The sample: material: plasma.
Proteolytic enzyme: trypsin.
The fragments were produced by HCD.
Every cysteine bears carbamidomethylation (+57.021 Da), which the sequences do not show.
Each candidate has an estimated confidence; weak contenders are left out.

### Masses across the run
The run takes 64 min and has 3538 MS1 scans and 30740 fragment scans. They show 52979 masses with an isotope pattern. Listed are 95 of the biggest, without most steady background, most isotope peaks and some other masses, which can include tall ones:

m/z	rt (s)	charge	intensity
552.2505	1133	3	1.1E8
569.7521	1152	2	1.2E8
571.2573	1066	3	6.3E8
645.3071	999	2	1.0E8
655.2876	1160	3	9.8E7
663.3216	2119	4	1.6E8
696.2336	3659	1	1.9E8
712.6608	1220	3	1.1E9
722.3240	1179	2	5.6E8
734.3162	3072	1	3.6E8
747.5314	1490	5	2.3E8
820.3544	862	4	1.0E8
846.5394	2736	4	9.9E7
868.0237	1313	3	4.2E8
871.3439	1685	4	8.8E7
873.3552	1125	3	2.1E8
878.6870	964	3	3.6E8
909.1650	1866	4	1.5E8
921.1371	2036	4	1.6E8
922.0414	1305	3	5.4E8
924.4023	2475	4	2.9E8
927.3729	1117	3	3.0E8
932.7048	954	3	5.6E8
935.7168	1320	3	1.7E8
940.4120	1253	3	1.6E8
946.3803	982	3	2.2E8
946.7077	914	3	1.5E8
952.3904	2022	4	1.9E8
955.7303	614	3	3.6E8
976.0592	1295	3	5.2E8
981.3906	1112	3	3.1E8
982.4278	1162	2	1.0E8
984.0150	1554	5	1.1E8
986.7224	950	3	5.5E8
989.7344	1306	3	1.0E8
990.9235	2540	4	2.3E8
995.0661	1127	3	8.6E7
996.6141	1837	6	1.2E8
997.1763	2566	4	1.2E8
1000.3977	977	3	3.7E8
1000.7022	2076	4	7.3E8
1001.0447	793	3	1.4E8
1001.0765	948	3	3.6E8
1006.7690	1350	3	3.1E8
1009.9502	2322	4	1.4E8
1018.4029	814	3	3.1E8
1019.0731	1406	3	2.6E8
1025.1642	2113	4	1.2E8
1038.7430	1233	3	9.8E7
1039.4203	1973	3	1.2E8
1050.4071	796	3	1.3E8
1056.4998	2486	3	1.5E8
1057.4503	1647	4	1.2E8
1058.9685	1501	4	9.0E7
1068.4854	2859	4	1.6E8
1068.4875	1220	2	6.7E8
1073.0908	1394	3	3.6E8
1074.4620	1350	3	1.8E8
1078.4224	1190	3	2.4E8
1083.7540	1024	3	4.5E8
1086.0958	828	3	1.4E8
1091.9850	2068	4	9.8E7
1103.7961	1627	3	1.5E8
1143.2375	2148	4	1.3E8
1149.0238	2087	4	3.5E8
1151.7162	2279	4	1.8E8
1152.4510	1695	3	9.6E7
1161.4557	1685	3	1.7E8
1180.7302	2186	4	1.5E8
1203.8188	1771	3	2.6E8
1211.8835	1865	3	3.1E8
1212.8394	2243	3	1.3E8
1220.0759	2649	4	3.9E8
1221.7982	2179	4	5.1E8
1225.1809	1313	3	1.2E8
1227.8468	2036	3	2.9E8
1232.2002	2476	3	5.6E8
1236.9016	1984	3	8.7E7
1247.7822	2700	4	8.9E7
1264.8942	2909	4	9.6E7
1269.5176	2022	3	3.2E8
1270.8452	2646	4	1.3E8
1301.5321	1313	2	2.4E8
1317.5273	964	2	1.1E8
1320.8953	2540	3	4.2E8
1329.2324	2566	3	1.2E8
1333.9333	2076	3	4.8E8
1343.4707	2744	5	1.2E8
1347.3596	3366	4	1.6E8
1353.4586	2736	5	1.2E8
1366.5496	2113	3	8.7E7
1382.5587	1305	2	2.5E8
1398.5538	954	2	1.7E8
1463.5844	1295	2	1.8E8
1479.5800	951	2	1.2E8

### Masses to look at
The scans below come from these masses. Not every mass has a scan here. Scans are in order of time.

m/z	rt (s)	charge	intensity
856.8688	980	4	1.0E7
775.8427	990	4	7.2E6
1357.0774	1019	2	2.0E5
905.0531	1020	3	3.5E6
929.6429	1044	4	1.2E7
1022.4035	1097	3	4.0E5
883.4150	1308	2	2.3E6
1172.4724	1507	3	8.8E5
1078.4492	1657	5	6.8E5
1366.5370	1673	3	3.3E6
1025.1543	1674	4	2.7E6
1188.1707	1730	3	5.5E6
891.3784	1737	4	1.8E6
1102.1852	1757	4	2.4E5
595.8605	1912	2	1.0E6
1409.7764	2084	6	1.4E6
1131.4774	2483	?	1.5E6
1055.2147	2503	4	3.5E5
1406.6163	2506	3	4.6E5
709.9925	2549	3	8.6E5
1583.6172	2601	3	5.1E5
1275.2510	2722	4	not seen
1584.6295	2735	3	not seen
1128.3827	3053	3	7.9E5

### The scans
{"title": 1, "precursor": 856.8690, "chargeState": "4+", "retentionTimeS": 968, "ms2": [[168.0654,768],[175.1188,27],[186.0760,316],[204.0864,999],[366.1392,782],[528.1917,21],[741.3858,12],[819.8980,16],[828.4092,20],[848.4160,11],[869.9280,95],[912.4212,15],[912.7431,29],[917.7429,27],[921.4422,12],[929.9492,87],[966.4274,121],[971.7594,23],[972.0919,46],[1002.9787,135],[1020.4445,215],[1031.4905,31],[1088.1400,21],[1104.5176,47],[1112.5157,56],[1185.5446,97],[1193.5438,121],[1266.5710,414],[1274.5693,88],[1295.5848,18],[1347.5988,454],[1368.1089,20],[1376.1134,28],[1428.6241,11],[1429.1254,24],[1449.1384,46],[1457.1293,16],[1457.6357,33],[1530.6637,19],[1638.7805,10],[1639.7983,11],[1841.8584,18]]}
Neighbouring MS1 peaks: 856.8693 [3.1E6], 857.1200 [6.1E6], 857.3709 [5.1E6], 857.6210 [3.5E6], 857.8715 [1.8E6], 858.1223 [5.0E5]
Putative IDs: unknown

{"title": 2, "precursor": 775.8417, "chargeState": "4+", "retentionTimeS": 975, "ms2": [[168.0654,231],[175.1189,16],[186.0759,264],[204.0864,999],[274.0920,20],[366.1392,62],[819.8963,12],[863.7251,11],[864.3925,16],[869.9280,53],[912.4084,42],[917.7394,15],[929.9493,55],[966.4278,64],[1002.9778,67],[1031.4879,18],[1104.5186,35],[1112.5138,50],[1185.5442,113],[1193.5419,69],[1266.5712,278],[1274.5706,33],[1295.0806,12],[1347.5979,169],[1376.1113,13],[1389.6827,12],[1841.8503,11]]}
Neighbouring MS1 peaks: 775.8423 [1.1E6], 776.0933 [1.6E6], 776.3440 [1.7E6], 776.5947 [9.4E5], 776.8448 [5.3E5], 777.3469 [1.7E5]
Putative IDs: no confident match

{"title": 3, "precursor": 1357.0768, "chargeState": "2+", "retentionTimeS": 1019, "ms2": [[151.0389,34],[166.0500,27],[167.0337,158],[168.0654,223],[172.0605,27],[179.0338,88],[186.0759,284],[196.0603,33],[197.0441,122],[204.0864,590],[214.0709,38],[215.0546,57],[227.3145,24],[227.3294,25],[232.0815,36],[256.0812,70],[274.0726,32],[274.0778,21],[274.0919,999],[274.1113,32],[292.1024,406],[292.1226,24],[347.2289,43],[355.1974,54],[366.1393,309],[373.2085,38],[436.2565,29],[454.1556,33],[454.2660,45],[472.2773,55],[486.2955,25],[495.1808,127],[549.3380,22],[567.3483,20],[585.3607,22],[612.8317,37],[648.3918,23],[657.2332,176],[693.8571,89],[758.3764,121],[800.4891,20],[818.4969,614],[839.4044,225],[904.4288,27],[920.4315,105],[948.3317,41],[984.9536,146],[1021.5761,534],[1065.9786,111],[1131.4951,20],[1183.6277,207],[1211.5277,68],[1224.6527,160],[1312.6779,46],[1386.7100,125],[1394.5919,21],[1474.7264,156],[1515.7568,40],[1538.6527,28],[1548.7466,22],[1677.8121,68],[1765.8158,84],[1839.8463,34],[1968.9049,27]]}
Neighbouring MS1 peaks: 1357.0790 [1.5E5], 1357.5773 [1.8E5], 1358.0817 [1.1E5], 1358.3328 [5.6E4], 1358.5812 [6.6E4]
Putative IDs:
* VATTVISK with O-linked sugar of composition HexNAc2Hex2NeuAc4 (+1894.646 Da); the site is not settled (0.90)
Assigned peaks:
168.0654	HexNAc-2H2O
186.0759	HexNAc-H2O
204.0864	HexNAc
274.0919	NeuAc-H2O
292.1024	NeuAc
347.2289	y3
355.1974	b4-18
366.1393	HexHexNAc
373.2085	b4
454.2660	b5-18
472.2773	b5
567.3483	b6-18
585.3607	b6
648.3918	y6
657.2332	HexHexNAcNeuAc
818.4969	Y0
1021.5761	Y1

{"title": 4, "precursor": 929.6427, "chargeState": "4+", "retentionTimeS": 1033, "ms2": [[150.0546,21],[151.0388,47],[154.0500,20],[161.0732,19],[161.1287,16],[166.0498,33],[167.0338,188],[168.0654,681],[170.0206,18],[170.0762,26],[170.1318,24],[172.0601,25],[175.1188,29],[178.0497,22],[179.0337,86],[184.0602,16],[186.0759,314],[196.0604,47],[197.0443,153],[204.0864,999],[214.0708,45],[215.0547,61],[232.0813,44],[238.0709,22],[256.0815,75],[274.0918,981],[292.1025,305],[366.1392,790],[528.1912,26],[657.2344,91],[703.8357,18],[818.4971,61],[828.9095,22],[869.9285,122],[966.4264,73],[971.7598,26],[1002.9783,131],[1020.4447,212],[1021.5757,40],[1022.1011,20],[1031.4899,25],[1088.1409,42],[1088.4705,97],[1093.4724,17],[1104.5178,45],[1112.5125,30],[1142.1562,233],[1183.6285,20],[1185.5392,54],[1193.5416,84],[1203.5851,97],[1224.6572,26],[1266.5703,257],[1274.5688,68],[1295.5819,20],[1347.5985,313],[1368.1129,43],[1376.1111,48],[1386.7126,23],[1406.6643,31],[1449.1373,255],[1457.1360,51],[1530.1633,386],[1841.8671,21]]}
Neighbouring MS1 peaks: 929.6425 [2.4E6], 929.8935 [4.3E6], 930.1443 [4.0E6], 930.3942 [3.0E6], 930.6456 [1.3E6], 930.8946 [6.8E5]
Putative IDs: unknown

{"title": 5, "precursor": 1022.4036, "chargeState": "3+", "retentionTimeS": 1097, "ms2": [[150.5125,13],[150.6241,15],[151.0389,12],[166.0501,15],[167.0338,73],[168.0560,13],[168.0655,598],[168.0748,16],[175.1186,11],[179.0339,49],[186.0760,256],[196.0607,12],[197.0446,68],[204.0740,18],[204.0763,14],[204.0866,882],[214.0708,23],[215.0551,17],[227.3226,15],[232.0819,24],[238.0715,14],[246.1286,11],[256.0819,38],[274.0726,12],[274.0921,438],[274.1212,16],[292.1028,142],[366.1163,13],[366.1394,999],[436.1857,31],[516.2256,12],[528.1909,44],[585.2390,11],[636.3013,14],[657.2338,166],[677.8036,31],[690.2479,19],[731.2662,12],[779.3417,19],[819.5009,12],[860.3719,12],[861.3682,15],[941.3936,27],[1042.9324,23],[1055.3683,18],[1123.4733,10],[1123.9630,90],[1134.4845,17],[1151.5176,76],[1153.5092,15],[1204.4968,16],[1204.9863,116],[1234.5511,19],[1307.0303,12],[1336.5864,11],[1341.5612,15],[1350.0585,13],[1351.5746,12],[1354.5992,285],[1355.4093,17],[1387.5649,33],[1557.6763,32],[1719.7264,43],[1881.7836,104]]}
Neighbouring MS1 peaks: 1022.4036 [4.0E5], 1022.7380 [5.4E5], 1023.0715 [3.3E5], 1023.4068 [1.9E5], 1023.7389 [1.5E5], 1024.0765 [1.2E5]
Putative IDs:
* CIN[Glycan:HexNAc4Hex5NeuAc1]QSICEK (0.90)
Assigned peaks:
168.0655	HexNAc-2H2O
186.0760	HexNAc-H2O
204.0866	HexNAc
246.1286	a2
274.0921	NeuAc-H2O
274.1212	b2
292.1028	NeuAc
366.1394	HexHexNAc
436.1857	y3
516.2256	b4
528.1909	Hex2HexNAc
585.2390	b5-18
636.3013	y5
657.2338	HexHexNAcNeuAc
677.8036	Y1^2+
779.3417	Y2^2+
860.3719	Y3^2+
861.3682	y7-17
941.3936	Y4^2+
1151.5176	Y0
1354.5992	Y1
1557.6763	Y2
1719.7264	Y3
1881.7836	Y4

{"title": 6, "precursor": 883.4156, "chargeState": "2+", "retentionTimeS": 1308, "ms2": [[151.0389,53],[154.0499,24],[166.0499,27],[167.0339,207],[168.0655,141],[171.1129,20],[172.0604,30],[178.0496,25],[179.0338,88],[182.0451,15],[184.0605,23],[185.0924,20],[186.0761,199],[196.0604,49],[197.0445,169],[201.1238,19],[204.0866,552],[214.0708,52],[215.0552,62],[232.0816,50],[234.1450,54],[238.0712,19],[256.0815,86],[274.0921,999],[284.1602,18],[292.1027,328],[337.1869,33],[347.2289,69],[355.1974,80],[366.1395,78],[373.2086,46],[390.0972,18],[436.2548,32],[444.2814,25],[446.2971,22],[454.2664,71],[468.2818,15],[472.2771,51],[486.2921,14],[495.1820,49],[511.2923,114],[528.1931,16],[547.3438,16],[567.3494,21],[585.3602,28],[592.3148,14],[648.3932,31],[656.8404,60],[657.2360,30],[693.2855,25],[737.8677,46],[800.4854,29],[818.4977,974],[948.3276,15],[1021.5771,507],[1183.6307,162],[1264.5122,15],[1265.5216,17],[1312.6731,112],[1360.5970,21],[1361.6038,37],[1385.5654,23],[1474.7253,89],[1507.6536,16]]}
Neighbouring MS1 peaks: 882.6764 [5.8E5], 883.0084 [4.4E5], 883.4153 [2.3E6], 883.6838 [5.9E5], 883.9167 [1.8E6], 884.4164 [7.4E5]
Putative IDs:
* VATTVISK and O-linked sugar of composition HexNAc1Hex1NeuAc2 (+947.323 Da), position not fixed by the fragments (0.90)
Assigned peaks:
168.0655	HexNAc-2H2O
171.1129	b2
186.0761	HexNAc-H2O
201.1238	internal TV
204.0866	HexNAc
234.1450	y2
274.0921	NeuAc-H2O
292.1027	NeuAc
347.2289	y3
355.1974	b4-18
366.1395	HexHexNAc
373.2086	b4
444.2814	a5
446.2971	y4
454.2664	b5-18
472.2771	b5
511.2923	Y1^2+
547.3438	y5
567.3494	b6-18
585.3602	b6
648.3932	y6
657.2360	HexHexNAcNeuAc
818.4977	Y0
1021.5771	Y1

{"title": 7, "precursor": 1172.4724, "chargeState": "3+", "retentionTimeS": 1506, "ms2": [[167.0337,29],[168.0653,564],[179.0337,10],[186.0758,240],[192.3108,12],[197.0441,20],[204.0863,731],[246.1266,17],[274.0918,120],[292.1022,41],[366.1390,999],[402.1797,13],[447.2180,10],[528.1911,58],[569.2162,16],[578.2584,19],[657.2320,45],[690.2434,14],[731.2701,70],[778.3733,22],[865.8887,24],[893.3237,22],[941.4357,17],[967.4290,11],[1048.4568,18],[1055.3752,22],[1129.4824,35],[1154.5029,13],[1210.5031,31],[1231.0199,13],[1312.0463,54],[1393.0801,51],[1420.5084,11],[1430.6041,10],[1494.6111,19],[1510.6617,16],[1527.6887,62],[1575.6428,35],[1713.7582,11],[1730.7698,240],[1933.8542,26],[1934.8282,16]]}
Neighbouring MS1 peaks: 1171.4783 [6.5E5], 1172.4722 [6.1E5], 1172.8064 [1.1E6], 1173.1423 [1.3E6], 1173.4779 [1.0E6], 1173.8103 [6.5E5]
Putative IDs:
* CIQANYSLMENGK plus an N-glycan near 1988 Da; its composition is open (0.90)
Assigned peaks:
168.0653	HexNAc-2H2O
186.0758	HexNAc-H2O
204.0863	HexNAc
246.1266	a2
366.1390	HexHexNAc
402.1797	b3
447.2180	y4
528.1911	Hex2HexNAc
578.2584	y5
778.3733	y7
865.8887	Y1^2+
941.4357	y8
967.4290	Y2^2+
1048.4568	Y3^2+
1129.4824	Y4^2+
1527.6887	Y0
1730.7698	Y1
1933.8542	Y2

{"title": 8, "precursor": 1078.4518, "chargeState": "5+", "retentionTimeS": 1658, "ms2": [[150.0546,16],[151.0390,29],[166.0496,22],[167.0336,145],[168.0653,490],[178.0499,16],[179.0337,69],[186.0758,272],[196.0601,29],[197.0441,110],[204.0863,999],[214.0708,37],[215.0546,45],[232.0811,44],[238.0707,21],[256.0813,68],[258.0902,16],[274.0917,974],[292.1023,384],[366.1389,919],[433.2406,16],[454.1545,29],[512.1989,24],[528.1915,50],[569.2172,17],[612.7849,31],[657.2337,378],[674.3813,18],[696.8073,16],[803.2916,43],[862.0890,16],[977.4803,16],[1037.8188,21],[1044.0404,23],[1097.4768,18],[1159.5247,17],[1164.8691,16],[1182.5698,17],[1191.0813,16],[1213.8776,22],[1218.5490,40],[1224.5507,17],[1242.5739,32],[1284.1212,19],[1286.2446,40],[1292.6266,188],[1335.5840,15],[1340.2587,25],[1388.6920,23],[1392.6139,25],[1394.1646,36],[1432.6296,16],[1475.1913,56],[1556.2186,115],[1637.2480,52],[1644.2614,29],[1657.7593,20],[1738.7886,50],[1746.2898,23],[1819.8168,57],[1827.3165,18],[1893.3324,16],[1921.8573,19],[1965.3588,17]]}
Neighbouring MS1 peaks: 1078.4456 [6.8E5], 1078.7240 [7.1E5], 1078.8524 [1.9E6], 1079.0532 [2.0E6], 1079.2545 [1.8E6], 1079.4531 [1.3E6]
Putative IDs: none found

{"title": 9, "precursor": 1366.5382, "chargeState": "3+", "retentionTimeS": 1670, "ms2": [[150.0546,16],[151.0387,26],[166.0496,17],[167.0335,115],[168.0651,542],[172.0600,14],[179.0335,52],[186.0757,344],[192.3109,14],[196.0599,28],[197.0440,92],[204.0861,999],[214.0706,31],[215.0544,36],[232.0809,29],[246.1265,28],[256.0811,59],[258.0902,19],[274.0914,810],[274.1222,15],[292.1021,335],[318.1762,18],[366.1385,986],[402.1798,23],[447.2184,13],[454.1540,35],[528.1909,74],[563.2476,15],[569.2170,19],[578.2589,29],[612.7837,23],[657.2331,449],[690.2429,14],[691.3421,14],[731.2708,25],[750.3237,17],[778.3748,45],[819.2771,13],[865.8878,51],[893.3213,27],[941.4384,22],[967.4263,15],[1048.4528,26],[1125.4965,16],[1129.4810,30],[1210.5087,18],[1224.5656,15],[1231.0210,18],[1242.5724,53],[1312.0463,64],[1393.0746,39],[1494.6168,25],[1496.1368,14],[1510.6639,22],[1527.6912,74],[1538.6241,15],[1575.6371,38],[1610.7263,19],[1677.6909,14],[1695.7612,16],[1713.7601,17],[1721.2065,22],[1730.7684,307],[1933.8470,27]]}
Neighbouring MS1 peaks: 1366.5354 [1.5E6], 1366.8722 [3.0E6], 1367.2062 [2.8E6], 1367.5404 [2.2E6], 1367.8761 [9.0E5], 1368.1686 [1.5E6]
Putative IDs:
* CIQAN[Glycan:HexNAc5Hex6NeuAc2]YSLMENGK (0.90)
Assigned peaks:
168.0651	HexNAc-2H2O
186.0757	HexNAc-H2O
204.0861	HexNAc
246.1265	a2
274.0914	NeuAc-H2O
274.1222	b2
292.1021	NeuAc
318.1762	y3
366.1385	HexHexNAc
402.1798	b3
447.2184	y4
528.1909	Hex2HexNAc
578.2589	y5
657.2331	HexHexNAcNeuAc
691.3421	y6
750.3237	b6
778.3748	y7
865.8878	Y1^2+
941.4384	y8
967.4263	Y2^2+
1048.4528	Y3^2+
1129.4810	Y4^2+
1527.6912	Y0
1730.7684	Y1
1933.8470	Y2

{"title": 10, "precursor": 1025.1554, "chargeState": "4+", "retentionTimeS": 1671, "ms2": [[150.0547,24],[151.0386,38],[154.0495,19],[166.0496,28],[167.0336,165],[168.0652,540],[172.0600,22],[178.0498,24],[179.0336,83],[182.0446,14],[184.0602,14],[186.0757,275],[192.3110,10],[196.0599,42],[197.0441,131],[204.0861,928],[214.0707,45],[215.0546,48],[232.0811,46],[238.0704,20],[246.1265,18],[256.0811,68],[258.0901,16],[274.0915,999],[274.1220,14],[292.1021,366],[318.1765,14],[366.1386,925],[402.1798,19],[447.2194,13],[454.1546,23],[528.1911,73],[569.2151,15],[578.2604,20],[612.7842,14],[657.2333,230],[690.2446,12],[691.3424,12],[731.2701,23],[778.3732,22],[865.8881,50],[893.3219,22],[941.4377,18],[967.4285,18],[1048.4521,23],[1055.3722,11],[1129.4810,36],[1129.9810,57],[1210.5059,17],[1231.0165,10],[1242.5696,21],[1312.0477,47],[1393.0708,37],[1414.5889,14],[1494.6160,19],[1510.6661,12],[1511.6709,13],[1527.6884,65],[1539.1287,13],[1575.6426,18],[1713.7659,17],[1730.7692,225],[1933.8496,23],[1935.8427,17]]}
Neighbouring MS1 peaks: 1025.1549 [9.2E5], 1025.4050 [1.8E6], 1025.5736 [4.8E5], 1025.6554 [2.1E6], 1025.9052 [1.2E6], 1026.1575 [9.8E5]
Putative IDs:
* CIQAN[Glycan:HexNAc5Hex6NeuAc2]YSLMENGK (0.90)
Assigned peaks:
168.0652	HexNAc-2H2O
186.0757	HexNAc-H2O
204.0861	HexNAc
246.1265	a2
274.0915	NeuAc-H2O
274.1220	b2
292.1021	NeuAc
318.1765	y3
366.1386	HexHexNAc
402.1798	b3
447.2194	y4
528.1911	Hex2HexNAc
578.2604	y5
657.2333	HexHexNAcNeuAc
691.3424	y6
778.3732	y7
865.8881	Y1^2+
941.4377	y8
967.4285	Y2^2+
1048.4521	Y3^2+
1129.4810	Y4^2+
1129.9810	Y4^2+ iso1
1527.6884	Y0
1730.7692	Y1
1933.8496	Y2

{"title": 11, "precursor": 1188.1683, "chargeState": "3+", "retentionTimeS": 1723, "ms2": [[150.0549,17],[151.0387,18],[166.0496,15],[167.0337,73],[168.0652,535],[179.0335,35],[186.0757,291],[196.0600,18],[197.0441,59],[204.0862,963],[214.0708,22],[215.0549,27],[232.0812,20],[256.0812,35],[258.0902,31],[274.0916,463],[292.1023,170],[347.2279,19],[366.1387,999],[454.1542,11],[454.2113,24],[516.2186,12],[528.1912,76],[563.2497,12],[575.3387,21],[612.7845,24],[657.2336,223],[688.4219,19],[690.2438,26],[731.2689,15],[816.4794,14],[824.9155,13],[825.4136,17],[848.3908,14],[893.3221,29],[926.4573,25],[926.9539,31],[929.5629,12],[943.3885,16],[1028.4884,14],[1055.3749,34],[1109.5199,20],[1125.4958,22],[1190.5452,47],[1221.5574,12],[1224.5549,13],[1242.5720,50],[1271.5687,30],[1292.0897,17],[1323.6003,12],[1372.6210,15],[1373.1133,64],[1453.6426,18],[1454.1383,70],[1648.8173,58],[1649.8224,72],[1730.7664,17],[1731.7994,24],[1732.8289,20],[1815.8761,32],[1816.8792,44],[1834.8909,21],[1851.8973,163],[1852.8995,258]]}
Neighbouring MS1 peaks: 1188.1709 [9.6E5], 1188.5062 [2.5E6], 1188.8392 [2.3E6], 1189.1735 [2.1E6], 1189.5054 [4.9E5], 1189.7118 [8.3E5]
Putative IDs:
* N[Glycan:HexNAc4Hex5NeuAc1]TTCQDLQIEVTVK (0.90)
Assigned peaks:
168.0652	HexNAc-2H2O
186.0757	HexNAc-H2O
204.0862	HexNAc
274.0916	NeuAc-H2O
292.1023	NeuAc
347.2279	y3
366.1387	HexHexNAc
528.1912	Hex2HexNAc
575.3387	y5
657.2336	HexHexNAcNeuAc
688.4219	y6
816.4794	y7
824.9155	Y0^2+
825.4136	Y0^2+ iso1
926.4573	Y1^2+
926.9539	Y1^2+ iso1
929.5629	y8
943.3885	b8-18
1648.8173	Y0
1649.8224	Y0 iso1
1851.8973	Y1
1852.8995	Y1 iso1

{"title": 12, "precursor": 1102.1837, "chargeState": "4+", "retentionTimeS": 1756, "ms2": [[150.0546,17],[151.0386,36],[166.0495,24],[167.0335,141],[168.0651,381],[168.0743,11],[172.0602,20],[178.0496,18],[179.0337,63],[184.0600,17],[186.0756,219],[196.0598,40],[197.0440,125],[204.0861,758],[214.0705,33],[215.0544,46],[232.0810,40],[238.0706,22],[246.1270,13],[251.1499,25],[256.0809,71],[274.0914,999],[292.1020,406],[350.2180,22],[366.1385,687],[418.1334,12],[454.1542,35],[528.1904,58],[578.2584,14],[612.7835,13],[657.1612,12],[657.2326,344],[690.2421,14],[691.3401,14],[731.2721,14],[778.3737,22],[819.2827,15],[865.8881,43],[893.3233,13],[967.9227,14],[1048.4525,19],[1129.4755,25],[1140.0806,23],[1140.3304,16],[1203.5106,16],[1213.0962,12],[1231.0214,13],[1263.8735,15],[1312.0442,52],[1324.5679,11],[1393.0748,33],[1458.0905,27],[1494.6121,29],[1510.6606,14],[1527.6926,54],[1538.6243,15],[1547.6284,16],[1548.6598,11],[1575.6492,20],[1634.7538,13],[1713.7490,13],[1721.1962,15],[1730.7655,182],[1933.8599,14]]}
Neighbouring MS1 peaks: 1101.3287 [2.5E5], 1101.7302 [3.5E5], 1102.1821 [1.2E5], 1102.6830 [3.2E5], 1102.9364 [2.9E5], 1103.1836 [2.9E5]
Putative IDs:
* CIQANYSLMENGK plus an N-glycan near 2878 Da; its composition is open (0.90)
Assigned peaks:
168.0651	HexNAc-2H2O
186.0756	HexNAc-H2O
204.0861	HexNAc
246.1270	a2
274.0914	NeuAc-H2O
292.1020	NeuAc
366.1385	HexHexNAc
528.1904	Hex2HexNAc
578.2584	y5
657.2326	HexHexNAcNeuAc
691.3401	y6
778.3737	y7
865.8881	Y1^2+
1048.4525	Y3^2+
1129.4755	Y4^2+
1324.5679	b11
1527.6926	Y0
1730.7655	Y1
1933.8599	Y2

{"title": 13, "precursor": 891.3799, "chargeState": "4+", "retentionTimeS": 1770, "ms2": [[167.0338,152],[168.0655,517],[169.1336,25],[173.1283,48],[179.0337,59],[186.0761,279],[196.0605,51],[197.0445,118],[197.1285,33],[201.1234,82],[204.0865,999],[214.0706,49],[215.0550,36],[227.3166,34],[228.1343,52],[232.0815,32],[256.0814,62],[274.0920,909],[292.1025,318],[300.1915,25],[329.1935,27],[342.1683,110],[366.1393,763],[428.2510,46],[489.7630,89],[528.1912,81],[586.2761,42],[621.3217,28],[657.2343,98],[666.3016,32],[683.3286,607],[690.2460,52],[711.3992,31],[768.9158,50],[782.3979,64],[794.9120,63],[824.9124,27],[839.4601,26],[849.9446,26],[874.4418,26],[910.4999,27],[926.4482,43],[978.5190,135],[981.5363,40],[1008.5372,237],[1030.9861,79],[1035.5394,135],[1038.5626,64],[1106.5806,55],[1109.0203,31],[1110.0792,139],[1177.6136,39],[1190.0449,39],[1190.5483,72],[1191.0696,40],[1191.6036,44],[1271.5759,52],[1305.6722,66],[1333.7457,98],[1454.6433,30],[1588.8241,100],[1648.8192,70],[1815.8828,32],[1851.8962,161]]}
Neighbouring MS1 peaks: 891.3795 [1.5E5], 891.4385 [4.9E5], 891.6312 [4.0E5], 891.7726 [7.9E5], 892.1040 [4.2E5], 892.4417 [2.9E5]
Putative IDs: unassigned

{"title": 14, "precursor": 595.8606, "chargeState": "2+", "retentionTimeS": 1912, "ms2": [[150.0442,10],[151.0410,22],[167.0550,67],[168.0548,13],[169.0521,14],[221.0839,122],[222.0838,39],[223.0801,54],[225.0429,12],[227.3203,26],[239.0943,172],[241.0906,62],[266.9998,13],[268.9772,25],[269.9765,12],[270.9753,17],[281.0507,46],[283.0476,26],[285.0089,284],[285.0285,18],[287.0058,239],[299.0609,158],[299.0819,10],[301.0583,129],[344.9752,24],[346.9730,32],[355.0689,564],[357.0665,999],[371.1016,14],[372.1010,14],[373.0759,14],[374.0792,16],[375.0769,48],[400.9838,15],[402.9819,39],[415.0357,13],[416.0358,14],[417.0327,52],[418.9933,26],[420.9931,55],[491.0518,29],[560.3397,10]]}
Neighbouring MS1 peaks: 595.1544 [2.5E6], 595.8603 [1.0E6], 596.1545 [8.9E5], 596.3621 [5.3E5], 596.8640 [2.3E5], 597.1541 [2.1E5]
Putative IDs:
* FIKELIKDGK (0.50)
Assigned peaks:
560.3397	y5

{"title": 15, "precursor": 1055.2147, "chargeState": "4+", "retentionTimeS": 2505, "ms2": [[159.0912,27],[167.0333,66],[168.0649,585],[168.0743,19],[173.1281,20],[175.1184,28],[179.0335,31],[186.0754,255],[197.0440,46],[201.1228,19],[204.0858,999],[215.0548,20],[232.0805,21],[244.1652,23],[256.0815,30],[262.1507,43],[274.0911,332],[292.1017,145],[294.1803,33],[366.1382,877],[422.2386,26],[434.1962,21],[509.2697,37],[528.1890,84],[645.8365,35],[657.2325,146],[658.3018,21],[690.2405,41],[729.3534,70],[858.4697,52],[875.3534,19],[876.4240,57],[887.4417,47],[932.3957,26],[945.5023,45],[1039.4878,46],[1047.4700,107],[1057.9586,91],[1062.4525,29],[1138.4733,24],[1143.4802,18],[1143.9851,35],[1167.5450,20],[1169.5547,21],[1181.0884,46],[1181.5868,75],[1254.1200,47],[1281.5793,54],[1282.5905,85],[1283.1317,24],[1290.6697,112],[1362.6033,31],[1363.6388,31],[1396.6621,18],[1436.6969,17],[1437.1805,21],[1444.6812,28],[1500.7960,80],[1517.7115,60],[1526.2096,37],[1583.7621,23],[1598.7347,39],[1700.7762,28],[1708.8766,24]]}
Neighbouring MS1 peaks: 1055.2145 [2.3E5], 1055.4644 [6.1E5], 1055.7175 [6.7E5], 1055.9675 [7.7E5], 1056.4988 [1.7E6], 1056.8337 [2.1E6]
Putative IDs:
* N[Glycan:HexNAc4Hex5Fuc1NeuAc1]VSEDLPLPTFSPTLLGDSR (0.90)
Assigned peaks:
168.0649	HexNAc-2H2O
175.1184	y1
186.0754	HexNAc-H2O
204.0858	HexNAc
262.1507	y2
274.0911	NeuAc-H2O
292.1017	NeuAc
366.1382	HexHexNAc
434.1962	y4
528.1890	Hex2HexNAc
645.8365	y12^2+
657.2325	HexHexNAcNeuAc
658.3018	b6
858.4697	y8
945.5023	y9
1181.0884	Y1^2+
1181.5868	Y1^2+ iso1
1254.1200	Y1+Fuc^2+
1290.6697	y12
1363.6388	Y3^2+
1444.6812	Y4^2+
1500.7960	y14

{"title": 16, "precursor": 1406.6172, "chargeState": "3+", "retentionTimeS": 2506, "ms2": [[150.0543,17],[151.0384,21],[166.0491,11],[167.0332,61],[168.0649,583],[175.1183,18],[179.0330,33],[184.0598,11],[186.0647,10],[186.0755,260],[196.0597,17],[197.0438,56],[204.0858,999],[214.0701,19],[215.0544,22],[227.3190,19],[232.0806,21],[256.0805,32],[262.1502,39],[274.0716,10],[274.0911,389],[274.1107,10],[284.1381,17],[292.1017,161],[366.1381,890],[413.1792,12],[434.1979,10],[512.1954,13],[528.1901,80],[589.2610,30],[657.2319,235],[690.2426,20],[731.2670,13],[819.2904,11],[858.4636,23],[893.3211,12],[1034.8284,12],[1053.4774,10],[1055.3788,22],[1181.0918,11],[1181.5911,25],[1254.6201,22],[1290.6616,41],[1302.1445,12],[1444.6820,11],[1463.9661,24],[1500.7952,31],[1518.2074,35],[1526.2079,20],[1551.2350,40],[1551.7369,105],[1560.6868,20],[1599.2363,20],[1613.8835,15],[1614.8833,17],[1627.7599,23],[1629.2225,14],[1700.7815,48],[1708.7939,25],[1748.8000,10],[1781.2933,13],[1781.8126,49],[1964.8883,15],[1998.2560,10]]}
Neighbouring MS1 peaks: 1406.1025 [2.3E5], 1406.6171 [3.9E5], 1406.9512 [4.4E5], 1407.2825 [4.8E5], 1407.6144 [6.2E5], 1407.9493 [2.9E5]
Putative IDs:
* N[Glycan:HexNAc4Hex5Fuc1NeuAc1]VSEDLPLPTFSPTLLGDSR (0.90)
Assigned peaks:
168.0649	HexNAc-2H2O
175.1183	y1
186.0755	HexNAc-H2O
204.0858	HexNAc
262.1502	y2
274.0911	NeuAc-H2O
292.1017	NeuAc
366.1381	HexHexNAc
434.1979	y4
512.1954	HexHexNAcFuc
528.1901	Hex2HexNAc
657.2319	HexHexNAcNeuAc
858.4636	y8
1181.0918	Y1^2+
1181.5911	Y1^2+ iso1
1290.6616	y12
1444.6820	Y4^2+
1500.7952	y14
1613.8835	y15
1614.8833	y15 iso1

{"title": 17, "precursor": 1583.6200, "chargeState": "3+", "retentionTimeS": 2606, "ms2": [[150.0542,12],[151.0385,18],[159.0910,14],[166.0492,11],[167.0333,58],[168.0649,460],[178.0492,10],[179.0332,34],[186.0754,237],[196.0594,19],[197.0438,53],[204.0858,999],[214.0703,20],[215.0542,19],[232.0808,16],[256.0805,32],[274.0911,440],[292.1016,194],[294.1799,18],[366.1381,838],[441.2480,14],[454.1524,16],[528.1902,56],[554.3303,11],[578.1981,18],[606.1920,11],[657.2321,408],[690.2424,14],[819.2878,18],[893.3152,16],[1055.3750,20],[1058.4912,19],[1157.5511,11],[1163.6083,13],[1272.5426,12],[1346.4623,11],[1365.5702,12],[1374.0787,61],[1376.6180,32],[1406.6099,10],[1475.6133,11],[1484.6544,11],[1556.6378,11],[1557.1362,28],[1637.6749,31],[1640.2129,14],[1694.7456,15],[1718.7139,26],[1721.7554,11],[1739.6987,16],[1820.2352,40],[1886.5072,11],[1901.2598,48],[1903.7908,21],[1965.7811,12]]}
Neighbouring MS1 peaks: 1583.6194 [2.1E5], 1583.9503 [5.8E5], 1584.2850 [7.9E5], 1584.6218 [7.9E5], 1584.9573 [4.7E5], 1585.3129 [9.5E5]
Putative IDs: none found

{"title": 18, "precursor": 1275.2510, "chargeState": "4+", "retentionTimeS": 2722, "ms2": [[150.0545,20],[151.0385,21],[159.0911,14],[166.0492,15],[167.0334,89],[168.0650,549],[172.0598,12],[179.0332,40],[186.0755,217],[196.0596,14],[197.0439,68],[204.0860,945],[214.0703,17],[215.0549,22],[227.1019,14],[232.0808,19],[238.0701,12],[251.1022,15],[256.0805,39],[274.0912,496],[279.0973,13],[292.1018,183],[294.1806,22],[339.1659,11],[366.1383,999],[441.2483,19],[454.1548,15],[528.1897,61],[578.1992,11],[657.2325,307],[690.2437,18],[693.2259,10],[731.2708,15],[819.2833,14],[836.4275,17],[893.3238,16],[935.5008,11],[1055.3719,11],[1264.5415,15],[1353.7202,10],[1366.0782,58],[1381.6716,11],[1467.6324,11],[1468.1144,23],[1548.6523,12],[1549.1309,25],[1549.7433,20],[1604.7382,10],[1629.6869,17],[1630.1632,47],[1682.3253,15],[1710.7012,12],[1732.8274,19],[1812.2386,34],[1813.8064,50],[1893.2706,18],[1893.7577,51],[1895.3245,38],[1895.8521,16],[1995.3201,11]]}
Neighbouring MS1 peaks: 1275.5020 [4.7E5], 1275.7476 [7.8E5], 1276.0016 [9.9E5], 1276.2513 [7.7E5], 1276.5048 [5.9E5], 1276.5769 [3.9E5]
Putative IDs: unassigned

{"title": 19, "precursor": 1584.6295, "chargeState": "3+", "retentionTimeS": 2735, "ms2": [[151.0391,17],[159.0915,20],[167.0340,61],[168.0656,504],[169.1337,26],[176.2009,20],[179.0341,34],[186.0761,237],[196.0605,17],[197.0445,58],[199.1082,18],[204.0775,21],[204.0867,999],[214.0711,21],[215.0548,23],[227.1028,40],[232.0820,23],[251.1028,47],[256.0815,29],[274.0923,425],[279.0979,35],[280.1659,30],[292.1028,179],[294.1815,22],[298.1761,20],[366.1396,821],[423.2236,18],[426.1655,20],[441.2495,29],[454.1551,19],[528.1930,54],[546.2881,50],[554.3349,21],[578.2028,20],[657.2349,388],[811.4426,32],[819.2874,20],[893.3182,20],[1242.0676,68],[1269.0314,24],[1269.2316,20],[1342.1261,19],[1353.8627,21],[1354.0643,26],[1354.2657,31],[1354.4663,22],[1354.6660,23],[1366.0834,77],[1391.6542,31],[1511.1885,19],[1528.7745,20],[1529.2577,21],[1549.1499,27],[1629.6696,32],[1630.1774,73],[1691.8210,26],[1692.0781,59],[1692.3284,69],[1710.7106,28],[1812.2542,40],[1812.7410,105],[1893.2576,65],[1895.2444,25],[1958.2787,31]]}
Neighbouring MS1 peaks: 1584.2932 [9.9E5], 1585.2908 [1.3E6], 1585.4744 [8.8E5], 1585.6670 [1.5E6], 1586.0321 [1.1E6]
Putative IDs: unknown

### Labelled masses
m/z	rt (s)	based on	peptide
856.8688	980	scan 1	unassigned
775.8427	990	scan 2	unassigned
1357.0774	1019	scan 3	VATTVISK with O-linked sugar of composition HexNAc2Hex2NeuAc4 (+1894.646 Da); the site is not settled
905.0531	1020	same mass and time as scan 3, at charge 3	VATTVISK + O-linked sugar of composition HexNAc2Hex2NeuAc4 (+1894.646 Da) (site open)
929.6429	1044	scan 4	unassigned
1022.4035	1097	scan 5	CIN[Glycan:HexNAc4Hex5NeuAc1]QSICEK
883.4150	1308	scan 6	VATTVISK and O-linked sugar of composition HexNAc1Hex1NeuAc2 (+947.323 Da), position not fixed by the fragments
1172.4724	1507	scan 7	CIQANYSLMENGK, glycosylated (about 1988 Da of glycan, composition uncertain)
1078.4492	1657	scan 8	unassigned
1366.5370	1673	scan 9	CIQAN[Glycan:HexNAc5Hex6NeuAc2]YSLMENGK
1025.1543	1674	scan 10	CIQAN[Glycan:HexNAc5Hex6NeuAc2]YSLMENGK
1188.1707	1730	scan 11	N[Glycan:HexNAc4Hex5NeuAc1]TTCQDLQIEVTVK
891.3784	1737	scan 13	unassigned
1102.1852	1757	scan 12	CIQANYSLMENGK with an N-glycan of about 2878 Da, composition not settled
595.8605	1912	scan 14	FIKELIKDGK (only a guess)
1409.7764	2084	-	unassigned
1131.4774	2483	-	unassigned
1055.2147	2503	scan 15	N[Glycan:HexNAc4Hex5Fuc1NeuAc1]VSEDLPLPTFSPTLLGDSR
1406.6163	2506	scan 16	N[Glycan:HexNAc4Hex5Fuc1NeuAc1]VSEDLPLPTFSPTLLGDSR
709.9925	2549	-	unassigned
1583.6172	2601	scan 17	unassigned
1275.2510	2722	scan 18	unassigned
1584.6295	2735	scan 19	unassigned
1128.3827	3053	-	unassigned